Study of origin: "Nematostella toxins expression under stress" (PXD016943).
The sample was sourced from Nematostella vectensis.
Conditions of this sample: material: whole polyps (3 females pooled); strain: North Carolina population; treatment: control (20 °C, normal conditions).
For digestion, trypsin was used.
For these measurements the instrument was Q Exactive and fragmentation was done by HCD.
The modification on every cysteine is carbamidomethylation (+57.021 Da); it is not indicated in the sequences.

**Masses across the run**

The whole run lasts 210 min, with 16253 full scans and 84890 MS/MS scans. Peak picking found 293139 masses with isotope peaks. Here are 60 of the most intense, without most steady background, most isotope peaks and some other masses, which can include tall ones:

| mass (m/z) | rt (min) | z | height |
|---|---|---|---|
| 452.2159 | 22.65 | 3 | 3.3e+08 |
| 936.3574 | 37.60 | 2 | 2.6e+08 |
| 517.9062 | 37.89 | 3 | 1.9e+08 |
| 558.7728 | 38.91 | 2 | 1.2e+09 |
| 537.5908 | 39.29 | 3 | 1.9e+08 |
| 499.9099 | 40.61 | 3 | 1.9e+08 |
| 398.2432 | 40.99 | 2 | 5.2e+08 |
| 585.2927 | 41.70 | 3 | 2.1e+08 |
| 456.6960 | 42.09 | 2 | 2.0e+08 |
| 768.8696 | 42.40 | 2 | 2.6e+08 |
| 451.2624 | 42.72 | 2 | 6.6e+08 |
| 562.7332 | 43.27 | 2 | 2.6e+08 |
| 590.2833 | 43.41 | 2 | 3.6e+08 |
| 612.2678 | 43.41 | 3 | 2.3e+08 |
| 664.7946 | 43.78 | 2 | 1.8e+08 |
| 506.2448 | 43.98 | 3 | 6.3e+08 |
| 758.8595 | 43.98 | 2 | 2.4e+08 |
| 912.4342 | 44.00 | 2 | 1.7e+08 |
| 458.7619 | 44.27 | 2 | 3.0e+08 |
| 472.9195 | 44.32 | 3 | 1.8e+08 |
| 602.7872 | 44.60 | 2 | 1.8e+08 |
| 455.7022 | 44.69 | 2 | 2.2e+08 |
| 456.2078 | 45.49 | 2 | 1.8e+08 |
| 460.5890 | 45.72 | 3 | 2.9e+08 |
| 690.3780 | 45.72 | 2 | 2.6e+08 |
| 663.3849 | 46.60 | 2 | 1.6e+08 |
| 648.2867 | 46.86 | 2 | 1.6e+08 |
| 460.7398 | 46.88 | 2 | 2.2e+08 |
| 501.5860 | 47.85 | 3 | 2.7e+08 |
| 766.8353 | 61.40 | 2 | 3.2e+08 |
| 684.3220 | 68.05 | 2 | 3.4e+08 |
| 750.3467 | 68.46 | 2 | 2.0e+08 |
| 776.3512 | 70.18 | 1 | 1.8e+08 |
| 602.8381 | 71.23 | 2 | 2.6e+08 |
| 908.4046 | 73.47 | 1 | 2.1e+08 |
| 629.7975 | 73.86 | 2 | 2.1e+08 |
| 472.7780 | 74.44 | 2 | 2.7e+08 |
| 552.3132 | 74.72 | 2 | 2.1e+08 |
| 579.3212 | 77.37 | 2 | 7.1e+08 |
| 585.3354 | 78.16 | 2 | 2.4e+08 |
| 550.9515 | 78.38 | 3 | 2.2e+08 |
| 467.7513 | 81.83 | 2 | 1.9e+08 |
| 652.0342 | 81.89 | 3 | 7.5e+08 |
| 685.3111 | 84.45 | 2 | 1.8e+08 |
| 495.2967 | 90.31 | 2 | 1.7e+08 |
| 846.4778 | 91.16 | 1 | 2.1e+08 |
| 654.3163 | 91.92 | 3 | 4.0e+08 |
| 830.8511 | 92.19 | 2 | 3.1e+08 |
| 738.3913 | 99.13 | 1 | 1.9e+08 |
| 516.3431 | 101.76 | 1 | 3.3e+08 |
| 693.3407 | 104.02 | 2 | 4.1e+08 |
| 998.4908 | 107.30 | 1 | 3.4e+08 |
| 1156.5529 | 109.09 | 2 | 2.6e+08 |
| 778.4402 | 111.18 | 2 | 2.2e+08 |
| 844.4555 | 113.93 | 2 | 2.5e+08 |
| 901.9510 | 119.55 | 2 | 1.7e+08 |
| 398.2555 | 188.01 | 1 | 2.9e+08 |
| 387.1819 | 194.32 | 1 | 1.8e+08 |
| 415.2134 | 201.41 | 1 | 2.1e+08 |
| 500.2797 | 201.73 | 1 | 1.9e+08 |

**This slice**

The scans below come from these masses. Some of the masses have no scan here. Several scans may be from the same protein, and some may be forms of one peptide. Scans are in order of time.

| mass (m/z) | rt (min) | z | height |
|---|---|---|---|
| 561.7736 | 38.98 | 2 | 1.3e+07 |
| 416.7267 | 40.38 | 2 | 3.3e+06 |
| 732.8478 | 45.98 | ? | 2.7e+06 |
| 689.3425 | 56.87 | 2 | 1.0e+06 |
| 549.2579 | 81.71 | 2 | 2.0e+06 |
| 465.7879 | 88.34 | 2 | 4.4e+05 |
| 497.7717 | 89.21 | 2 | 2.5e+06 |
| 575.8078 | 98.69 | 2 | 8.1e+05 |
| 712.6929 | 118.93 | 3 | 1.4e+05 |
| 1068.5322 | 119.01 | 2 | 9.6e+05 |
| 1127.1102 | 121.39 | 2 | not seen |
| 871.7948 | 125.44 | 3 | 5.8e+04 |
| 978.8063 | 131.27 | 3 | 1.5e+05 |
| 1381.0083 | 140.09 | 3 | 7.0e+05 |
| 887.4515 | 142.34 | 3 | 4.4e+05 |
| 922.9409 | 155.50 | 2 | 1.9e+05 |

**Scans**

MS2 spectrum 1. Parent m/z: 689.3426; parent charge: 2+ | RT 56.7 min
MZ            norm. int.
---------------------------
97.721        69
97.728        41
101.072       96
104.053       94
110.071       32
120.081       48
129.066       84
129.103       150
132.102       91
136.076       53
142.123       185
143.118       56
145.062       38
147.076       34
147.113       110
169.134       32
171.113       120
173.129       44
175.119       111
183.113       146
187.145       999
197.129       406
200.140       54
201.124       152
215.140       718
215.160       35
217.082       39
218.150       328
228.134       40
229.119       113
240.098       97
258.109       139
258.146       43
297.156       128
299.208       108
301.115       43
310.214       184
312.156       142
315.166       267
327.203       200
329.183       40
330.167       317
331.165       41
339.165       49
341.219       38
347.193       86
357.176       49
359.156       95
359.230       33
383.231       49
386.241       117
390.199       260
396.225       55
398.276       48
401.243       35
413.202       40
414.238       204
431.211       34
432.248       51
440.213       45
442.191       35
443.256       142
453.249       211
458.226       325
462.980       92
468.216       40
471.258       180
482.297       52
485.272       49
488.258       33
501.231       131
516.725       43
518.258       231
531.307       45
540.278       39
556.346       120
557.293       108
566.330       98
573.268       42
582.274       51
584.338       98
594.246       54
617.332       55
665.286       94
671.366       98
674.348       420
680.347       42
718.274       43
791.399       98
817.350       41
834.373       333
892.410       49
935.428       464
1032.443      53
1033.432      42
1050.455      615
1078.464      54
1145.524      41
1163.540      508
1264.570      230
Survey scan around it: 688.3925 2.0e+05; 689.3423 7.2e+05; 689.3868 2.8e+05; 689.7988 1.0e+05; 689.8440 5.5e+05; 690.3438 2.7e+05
Explained peaks:
101.072,imm. Q
129.103,y1-H2O
147.113,y1
187.145,a2
197.129,b2-H2O
200.140,y2-H2O
201.124,y2-NH3
215.140,b2
217.082,int DT
218.150,y2
228.134,int VQ
229.119,int LD
301.115,int QGD
310.214,b3-H2O
312.156,int TLD-H2O
315.166,y3-H2O
330.167,int TLD
390.199,y4
431.211,int TLDT
468.216,y9++
501.231,y5-NH3
516.725,y10-H2O++
518.258,y5
573.268,y11-H2O++
582.274,y11++
617.332,y6
674.348,y7
817.350,y8-NH3
834.373,y8
935.428,y9
1032.443,y10-H2O
1033.432,y10-NH3
1050.455,y10
1145.524,y11-H2O
1163.540,y11
Leading candidate: ITLDTCGVQGDAK (99%)

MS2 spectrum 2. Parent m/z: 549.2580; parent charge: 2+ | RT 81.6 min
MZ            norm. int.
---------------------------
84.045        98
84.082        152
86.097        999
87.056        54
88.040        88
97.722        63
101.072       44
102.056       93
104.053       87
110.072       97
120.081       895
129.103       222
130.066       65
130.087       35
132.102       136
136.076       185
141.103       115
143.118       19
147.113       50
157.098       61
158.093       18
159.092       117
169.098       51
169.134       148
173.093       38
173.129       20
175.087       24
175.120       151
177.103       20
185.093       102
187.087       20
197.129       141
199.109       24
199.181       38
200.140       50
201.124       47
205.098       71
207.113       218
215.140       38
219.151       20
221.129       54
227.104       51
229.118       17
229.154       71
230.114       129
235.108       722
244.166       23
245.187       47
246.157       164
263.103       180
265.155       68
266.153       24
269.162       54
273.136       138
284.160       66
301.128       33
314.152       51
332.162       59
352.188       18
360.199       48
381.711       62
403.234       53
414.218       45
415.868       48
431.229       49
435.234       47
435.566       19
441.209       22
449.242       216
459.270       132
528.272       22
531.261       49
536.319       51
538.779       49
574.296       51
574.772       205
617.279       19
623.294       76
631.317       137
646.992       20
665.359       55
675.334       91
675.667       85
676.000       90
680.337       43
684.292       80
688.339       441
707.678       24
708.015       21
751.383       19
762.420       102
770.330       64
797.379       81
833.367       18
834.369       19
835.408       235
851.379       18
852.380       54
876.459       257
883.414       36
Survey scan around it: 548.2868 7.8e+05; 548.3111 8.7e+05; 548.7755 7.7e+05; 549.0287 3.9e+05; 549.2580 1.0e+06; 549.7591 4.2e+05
Explained peaks:
87.056,imm. N
88.040,a1
120.081,imm. F
158.093,y1-NH3
175.120,y1
235.108,a2
246.157,y2
263.103,b2
360.199,y3
459.270,y4
574.296,y5
631.317,y6
688.339,y7
835.408,y8
Leading candidate: DFFGGDVNAR (99%)

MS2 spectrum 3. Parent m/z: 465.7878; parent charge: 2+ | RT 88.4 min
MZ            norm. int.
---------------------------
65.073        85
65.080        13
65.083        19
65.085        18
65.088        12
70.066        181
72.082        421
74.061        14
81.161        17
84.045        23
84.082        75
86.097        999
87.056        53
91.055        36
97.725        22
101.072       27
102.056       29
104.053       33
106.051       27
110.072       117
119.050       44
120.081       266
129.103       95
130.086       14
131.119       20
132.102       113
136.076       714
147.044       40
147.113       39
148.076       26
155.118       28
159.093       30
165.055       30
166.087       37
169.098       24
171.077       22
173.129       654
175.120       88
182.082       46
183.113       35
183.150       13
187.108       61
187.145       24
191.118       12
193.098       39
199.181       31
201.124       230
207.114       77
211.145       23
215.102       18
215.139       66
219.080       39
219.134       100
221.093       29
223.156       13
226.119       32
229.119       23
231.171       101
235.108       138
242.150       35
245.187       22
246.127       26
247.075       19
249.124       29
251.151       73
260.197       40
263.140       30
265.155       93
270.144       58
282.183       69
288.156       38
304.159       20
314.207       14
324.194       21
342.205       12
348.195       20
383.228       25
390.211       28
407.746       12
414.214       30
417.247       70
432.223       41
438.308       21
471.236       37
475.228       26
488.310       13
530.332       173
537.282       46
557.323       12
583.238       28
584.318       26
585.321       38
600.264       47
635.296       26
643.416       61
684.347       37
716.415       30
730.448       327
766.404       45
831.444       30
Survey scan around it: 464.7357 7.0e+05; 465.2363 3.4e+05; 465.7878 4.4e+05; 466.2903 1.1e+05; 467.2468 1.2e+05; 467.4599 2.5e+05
Explained peaks:
84.045,imm. E-H2O
86.097,imm. L/I
102.056,imm. E
173.129,a2
175.120,y1
183.113,b2-H2O
201.124,b2
270.144,b3-H2O
288.156,b3
304.159,y2
314.207,int LSI
383.228,b4-H2O
417.247,y3
530.332,y4
643.416,y5
730.448,y6
Leading candidate: SLSILLER (99%)

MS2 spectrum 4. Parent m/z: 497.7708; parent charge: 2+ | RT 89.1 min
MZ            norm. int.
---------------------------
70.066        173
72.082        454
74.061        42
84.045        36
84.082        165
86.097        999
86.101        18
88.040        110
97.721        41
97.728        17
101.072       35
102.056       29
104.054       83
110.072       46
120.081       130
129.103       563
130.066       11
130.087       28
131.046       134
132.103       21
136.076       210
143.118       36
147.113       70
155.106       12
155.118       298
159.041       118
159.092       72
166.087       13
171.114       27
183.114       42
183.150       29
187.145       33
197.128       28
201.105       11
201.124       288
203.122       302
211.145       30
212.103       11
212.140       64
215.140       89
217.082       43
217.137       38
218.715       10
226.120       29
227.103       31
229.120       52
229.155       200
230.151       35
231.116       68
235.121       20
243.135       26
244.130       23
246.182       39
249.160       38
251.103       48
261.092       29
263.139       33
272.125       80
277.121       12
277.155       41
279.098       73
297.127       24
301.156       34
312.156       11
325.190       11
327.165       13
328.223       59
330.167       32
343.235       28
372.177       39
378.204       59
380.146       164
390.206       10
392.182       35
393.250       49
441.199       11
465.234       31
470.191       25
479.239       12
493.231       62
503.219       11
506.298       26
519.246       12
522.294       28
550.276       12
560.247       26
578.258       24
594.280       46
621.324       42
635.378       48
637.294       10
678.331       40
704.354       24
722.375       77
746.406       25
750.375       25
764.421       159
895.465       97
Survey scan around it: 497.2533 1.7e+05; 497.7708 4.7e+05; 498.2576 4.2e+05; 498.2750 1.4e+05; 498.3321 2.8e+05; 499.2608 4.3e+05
Explained peaks:
72.082,imm. V
84.045,imm. E-H2O
84.082,imm. K-NH3
86.097,imm. L/I
102.056,imm. E
104.054,imm. M
120.081,imm. F
129.103,y1-H2O
130.087,y1-NH3
147.113,y1
203.122,a2
229.155,y2-NH3
231.116,b2
246.182,y2
372.177,int ELE
390.206,int LEF
393.250,y3
503.219,int MELE
519.246,int ELEF
522.294,y4
635.378,y5
746.406,y6-H2O
764.421,y6
895.465,y7
Leading candidate: VMELEFVK (99%)

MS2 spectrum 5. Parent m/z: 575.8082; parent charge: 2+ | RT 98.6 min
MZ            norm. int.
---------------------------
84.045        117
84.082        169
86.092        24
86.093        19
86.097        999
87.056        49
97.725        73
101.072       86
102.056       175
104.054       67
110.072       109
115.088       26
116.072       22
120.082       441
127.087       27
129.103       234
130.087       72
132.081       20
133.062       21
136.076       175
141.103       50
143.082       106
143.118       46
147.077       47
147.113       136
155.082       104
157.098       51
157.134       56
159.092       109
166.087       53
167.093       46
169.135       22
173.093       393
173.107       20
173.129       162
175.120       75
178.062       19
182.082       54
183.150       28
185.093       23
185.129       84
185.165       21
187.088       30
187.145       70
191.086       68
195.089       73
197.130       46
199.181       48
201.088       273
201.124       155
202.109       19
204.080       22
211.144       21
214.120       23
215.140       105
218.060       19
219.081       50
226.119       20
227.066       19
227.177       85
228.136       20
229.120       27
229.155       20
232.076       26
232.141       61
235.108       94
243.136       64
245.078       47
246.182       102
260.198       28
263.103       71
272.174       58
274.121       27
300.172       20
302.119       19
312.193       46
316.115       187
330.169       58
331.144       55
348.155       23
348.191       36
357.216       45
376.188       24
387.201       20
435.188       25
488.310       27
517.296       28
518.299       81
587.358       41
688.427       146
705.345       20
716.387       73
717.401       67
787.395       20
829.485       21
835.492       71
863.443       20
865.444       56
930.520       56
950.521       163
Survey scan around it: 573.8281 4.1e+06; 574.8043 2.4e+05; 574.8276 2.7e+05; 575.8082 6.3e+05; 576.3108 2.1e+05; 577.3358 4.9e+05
Explained peaks:
84.045,imm. E-H2O
84.082,imm. K-NH3
86.097,imm. L/I
102.056,imm. E
120.082,imm. F
129.103,y1-H2O
130.087,y1-NH3
147.113,y1
173.093,a2
201.088,b2
229.155,y2-NH3
246.182,y2
316.115,b3
330.169,int SLE
348.191,int FLS
357.216,y3-H2O
376.188,int DFL
488.310,y4
688.427,y6
835.492,y7
950.521,y8
Leading candidate: AEDFLSLEVK (99%)

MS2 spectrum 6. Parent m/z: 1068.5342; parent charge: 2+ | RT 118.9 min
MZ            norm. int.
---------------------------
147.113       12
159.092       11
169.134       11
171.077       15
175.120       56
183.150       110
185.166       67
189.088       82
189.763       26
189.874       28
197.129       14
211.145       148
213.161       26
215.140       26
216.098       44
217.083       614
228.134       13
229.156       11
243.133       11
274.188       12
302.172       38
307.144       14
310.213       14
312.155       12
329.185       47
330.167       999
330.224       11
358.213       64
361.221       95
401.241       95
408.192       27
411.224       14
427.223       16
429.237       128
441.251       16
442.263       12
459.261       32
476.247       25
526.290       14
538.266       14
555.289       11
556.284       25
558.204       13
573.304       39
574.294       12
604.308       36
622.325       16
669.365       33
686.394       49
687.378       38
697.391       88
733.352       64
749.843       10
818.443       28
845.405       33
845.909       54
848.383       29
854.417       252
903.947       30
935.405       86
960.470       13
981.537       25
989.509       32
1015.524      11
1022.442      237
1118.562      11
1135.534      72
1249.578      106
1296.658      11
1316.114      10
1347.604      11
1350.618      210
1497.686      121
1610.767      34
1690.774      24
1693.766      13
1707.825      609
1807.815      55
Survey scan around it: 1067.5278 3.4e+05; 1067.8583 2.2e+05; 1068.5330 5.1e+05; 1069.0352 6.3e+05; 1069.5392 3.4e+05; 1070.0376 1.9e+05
Explained peaks:
169.134,int VP-CO
175.120,y1
183.150,int PL-CO
185.166,int LV-CO
189.088,a2
197.129,int VP
211.145,int PL
213.161,int LV
215.140,int EL-CO
216.098,int TN
217.083,b2
228.134,int NL
243.133,int EL
274.188,y2
302.172,a3
310.213,int LVP
312.155,b3-H2O
329.185,int TNL
330.167,b3
358.213,int PLF
361.221,y3
401.241,a4
411.224,b4-H2O
429.237,b4
459.261,int PLFT
476.247,y4
526.290,b5
573.304,int PLFTN
604.308,y5
686.394,int PLFTNL
733.352,y6
845.405,y15-H2O++
845.909,y15-NH3++
848.383,y7
854.417,y15++
903.947,y16++
935.405,y8
1022.442,y9
1135.534,y10
1249.578,y11
1350.618,y12
1497.686,y13
1610.767,y14
1707.825,y15
Leading candidate: SELVPLFTNLSSDEQDSVR (99%)

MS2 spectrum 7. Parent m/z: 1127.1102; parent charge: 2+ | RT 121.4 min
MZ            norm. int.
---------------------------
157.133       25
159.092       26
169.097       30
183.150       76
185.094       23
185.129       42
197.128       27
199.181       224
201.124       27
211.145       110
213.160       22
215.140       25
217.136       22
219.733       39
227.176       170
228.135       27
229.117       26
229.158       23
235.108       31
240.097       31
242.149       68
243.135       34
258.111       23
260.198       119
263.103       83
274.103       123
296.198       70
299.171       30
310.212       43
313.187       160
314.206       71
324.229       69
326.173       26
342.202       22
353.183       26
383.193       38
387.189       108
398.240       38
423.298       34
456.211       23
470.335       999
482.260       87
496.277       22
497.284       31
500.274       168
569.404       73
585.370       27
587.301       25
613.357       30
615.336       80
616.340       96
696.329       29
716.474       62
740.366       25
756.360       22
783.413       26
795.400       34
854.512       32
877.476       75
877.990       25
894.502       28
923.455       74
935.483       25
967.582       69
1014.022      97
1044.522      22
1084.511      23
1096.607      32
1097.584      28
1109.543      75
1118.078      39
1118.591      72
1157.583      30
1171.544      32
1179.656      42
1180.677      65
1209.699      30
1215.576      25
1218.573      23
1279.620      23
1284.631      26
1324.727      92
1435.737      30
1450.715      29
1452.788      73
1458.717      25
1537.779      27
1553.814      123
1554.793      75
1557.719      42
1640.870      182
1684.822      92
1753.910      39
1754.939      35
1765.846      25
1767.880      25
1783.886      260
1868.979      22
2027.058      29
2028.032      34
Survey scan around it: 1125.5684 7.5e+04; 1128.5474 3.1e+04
Explained peaks:
183.150,int PL-CO
197.128,int VP
199.181,a2
201.124,int IS
211.145,int PL
215.140,int LE-CO
227.176,b2
229.117,int DL
243.135,int LE
260.198,y2
274.103,int SAD
296.198,b3-H2O
310.212,int VPL
314.206,b3
324.229,int PLL
387.189,int ISAD
423.298,int VPLL
470.335,y4
482.260,b5-H2O
500.274,b5
569.404,y5
613.357,b6
716.474,y6
877.476,y15++
967.582,y8
1014.022,y18++
1044.522,b10
1096.607,y9
1118.591,p-NH3++
1209.699,y10
1324.727,y11
1452.788,y12
1553.814,y13
1640.870,y14
1684.822,b15
1783.886,b16
1868.979,y16
2027.058,y18
Leading candidate: LISADLSTQDLENHFVPLLK (90%)

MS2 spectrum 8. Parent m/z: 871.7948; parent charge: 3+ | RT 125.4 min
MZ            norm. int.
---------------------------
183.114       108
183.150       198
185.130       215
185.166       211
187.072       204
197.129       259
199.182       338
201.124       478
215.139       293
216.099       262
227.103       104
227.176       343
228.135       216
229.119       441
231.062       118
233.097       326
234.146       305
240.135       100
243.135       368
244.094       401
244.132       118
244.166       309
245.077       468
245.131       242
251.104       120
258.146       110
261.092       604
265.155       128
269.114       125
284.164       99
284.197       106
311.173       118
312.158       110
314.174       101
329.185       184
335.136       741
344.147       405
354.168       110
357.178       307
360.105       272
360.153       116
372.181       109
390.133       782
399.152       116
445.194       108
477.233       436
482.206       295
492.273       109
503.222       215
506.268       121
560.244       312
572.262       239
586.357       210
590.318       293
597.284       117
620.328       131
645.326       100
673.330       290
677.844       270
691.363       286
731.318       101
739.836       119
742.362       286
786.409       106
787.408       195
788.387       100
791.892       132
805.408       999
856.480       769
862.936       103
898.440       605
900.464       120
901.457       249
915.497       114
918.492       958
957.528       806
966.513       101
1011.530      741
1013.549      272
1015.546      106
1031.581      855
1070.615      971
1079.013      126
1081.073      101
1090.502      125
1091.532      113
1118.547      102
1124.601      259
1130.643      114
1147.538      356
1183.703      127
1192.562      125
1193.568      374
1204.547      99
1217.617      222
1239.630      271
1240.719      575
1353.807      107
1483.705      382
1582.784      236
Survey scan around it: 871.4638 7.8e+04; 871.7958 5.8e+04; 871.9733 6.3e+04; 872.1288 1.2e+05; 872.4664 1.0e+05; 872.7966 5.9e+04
Explained peaks:
199.182,a2
227.176,b2
234.146,y2
311.173,int INT-H2O
329.185,int INT
344.147,int LDD
357.178,int LNE
360.105,int DDE
477.233,y4
506.268,b9++
590.318,y5
620.328,b11++
677.844,b12++
691.363,y6
742.362,b13++
787.408,y7-H2O
788.387,y7-NH3
791.892,b14++
805.408,y7
898.440,b8
901.457,y8-NH3
918.492,y8
1011.530,b9
1031.581,y9
1124.601,b10
1130.643,y10
1239.630,b11
1483.705,b13
1582.784,b14
Leading candidate: LLFHSEGNILDDEVLINTLNESK (99%)

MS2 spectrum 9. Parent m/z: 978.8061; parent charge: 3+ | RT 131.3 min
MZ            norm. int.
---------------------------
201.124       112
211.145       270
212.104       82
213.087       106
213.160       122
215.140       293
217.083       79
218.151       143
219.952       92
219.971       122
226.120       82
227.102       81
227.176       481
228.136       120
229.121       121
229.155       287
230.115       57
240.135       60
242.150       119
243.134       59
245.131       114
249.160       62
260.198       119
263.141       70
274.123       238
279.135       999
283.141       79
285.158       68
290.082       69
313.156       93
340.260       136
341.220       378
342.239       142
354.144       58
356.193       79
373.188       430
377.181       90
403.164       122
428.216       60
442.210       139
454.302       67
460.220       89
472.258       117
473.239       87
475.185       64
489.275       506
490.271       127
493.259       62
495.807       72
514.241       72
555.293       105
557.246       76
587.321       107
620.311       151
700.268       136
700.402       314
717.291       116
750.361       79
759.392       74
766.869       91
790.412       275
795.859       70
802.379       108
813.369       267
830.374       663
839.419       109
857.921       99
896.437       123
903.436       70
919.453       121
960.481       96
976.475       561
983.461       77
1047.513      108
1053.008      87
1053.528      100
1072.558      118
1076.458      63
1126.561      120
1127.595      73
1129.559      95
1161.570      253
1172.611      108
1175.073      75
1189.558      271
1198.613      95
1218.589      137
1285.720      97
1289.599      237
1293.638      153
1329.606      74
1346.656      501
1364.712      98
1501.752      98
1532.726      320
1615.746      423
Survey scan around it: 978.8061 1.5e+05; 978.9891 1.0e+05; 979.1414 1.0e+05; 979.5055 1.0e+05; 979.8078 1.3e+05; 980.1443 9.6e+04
Explained peaks:
201.124,y2-NH3
218.151,y2
274.123,b2
373.188,int PFQ
403.164,b3
428.216,int AENI
460.220,int PFQS
472.258,int NIPF
620.311,y5
700.268,b6-NH3
717.291,b6
766.869,y15++
790.412,y7
802.379,a7
830.374,b7
857.921,y17-H2O++
919.453,y8
976.475,y9
1047.513,y10
1053.008,y20++
1161.570,y11
1218.589,y12
1289.599,b11
1329.606,y14-NH3
1346.656,y14
1532.726,y15
Leading candidate: ICEAENIPFQSIWGAGNAGEGICELAK (99%)

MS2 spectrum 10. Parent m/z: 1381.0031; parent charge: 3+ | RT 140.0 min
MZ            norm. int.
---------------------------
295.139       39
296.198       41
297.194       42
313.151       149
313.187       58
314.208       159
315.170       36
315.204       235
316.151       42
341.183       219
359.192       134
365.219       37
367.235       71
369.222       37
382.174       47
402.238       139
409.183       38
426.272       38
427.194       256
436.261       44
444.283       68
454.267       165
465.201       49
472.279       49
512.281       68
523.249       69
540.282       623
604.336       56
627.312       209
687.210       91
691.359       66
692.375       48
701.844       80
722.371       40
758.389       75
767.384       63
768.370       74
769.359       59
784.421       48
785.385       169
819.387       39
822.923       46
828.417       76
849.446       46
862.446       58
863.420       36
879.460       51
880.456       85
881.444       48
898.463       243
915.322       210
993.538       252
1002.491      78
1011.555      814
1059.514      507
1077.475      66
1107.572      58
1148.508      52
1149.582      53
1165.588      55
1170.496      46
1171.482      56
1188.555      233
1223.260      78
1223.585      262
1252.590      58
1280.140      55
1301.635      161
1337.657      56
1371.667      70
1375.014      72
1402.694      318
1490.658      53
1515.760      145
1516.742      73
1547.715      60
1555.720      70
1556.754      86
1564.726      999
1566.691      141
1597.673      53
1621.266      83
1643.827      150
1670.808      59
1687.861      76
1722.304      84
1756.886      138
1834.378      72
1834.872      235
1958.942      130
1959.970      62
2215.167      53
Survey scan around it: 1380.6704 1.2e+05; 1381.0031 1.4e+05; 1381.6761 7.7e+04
Explained peaks:
295.139,int SPQ-H2O
296.198,b3-H2O
297.194,y3-H2O
313.151,int SPQ
314.208,b3
315.204,y3
316.151,int LSD
359.192,int LSAS
367.235,b4-H2O
402.238,y4
427.194,int PQSN
444.283,a5
454.267,b5-H2O
472.279,b5
540.282,int PQSNI
604.336,y6
687.210,int PEDDDD
691.359,y7
701.844,y14++
758.389,y15++
767.384,b8-NH3
784.421,b8
828.417,y8
880.456,b9-H2O
881.444,b9-NH3
898.463,b9
993.538,b10-H2O
1002.491,y10
1011.555,b10
1059.514,y11
1107.572,y22++
1188.555,y12
1301.635,y13
1402.694,y14
1515.760,y15
1555.720,y30-H2O++
1564.726,y30++
1621.266,y31++
1643.827,y16
1756.886,y17
1834.378,y35++
1834.872,y35++ iso1
1958.942,y19
Leading candidate: ILSASPQSNIPEDDDDIDAALSDLQLTLEGSSHSTTSPAK isolated at M+2 (99%)

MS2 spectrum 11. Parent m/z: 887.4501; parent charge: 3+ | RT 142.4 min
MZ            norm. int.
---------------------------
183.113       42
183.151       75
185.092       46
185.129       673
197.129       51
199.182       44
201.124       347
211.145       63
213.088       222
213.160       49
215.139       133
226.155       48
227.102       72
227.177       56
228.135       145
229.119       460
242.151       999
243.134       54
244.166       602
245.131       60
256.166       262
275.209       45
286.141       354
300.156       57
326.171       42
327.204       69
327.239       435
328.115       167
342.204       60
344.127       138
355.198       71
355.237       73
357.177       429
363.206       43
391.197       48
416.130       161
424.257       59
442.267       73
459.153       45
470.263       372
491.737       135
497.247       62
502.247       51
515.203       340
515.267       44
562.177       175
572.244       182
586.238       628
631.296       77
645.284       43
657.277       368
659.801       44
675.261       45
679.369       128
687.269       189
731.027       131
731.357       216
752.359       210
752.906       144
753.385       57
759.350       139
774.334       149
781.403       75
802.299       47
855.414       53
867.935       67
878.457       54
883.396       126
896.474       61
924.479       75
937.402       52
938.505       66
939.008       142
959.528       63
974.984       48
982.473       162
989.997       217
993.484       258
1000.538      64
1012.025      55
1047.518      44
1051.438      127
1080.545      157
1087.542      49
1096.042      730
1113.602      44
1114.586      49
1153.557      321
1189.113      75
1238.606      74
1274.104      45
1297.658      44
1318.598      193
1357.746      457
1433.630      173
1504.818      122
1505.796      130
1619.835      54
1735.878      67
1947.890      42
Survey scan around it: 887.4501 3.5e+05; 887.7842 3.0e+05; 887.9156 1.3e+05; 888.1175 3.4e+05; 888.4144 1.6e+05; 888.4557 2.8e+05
Explained peaks:
185.129,b2
226.155,y2-H2O
242.151,b3
244.166,y2
286.141,int GLD
326.171,int LDP
327.239,a4
328.115,int DPD
344.127,int PDM
355.198,y3-H2O
355.237,b4
357.177,int AGLD
442.267,a5
459.153,int DPDM
470.263,b5
502.247,y4
572.244,int PDMLD
631.296,y5
679.369,y11++
687.269,int PDMLDD
752.906,y12++
759.350,y6
867.935,y14++
924.479,y15++
989.997,y16++
1000.538,y8
1047.518,y17++
1087.542,y18-NH3++
1096.042,y18++
1113.602,y9
1153.557,y19++
1238.606,y21++
1274.104,y22++
1357.746,y11
1504.818,y12
1619.835,y13
Leading candidate: LAGLDPDMLDDFPFLLKQEEEPK (99%)

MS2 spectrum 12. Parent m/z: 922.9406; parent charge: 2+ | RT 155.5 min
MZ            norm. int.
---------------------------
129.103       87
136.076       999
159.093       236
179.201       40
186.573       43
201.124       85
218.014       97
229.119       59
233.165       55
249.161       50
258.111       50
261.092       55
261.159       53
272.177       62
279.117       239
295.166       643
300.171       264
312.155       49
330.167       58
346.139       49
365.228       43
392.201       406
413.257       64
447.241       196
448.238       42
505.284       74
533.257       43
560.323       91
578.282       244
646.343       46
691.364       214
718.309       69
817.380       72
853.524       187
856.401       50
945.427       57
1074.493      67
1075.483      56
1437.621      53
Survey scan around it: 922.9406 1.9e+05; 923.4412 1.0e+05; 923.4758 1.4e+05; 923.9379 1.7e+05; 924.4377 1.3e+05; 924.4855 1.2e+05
Explained peaks:
136.076,imm. Y
201.124,b2
295.166,y2
312.155,int DTI-H2O
330.167,int DTI
718.309,b6
817.380,b7
945.427,b8
1074.493,b9
1437.621,b12
Leading candidate: SLMEQEVQEFDTIYL (98%)

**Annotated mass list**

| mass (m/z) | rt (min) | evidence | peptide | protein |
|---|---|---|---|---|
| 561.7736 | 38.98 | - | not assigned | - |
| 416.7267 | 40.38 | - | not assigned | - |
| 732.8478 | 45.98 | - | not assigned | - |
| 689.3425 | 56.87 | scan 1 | ITLDTCGVQGDAK | FERM domain-containing protein (A7SIB3) |
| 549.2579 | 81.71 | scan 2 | DFFGGDVNAR | SAFB-like transcription modulator (A7SAZ9) |
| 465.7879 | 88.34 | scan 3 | SLSILLER | SAFB-like transcription modulator (A7SAZ9) |
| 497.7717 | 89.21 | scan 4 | VMELEFVK | Phosphatase PP2A regulatory subunit A/Splicing factor 3B subunit 1-like HEAT repeat domain-containing protein (A7SRI7) |
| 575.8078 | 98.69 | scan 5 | AEDFLSLEVK | SAFB-like transcription modulator (A7SAZ9) |
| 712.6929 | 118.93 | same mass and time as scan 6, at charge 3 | SELVPLFTNLSSDEQDSVR | Phosphatase PP2A regulatory subunit A/Splicing factor 3B subunit 1-like HEAT repeat domain-containing protein (A7SRI7) |
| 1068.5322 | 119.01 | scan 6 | SELVPLFTNLSSDEQDSVR | Phosphatase PP2A regulatory subunit A/Splicing factor 3B subunit 1-like HEAT repeat domain-containing protein (A7SRI7) |
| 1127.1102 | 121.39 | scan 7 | LISADLSTQDLENHFVPLLK | Phosphatase PP2A regulatory subunit A/Splicing factor 3B subunit 1-like HEAT repeat domain-containing protein (A7SRI7) |
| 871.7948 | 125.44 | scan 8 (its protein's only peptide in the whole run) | LLFHSEGNILDDEVLINTLNESK | AAA+ ATPase domain-containing protein (A7SWW2) (rests on one peptide) |
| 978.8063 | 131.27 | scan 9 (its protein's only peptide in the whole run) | ICEAENIPFQSIWGAGNAGEGICELAK | UspA domain-containing protein (A7SDJ5) (rests on one peptide) |
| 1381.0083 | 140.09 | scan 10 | ILSASPQSNIPEDDDDIDAALSDLQLTLEGSSHSTTSPAK isolated at M+2 | FERM domain-containing protein (A7SIB3) |
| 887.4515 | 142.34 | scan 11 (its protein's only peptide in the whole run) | LAGLDPDMLDDFPFLLKQEEEPK | Glucosamine 6-phosphate N-acetyltransferase (A7S2M4) (rests on one peptide) |
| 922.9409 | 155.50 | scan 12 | SLMEQEVQEFDTIYL | FERM domain-containing protein (A7SIB3) |

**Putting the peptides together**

- Scans 1, 10 and 12: 3 peptides of FERM domain-containing protein (NEMVEDRAFT_v1g212713, A7SIB3). These scans cover residues 69-81, 225-239 and 293-332 of its 638 residues.
- Scans 2, 3 and 5: 3 peptides of SAFB-like transcription modulator (NEMVEDRAFT_v1g244062, A7SAZ9). These scans cover residues 166-175, 774-783 and 868-875 of its 1105 residues.
- Scans 4, 6 and 7: 3 peptides of Phosphatase PP2A regulatory subunit A/Splicing factor 3B subunit 1-like HEAT repeat domain-containing protein (NEMVEDRAFT_v1g237453, A7SRI7). These scans cover residues 114-133 and 195-221 of its 586 residues.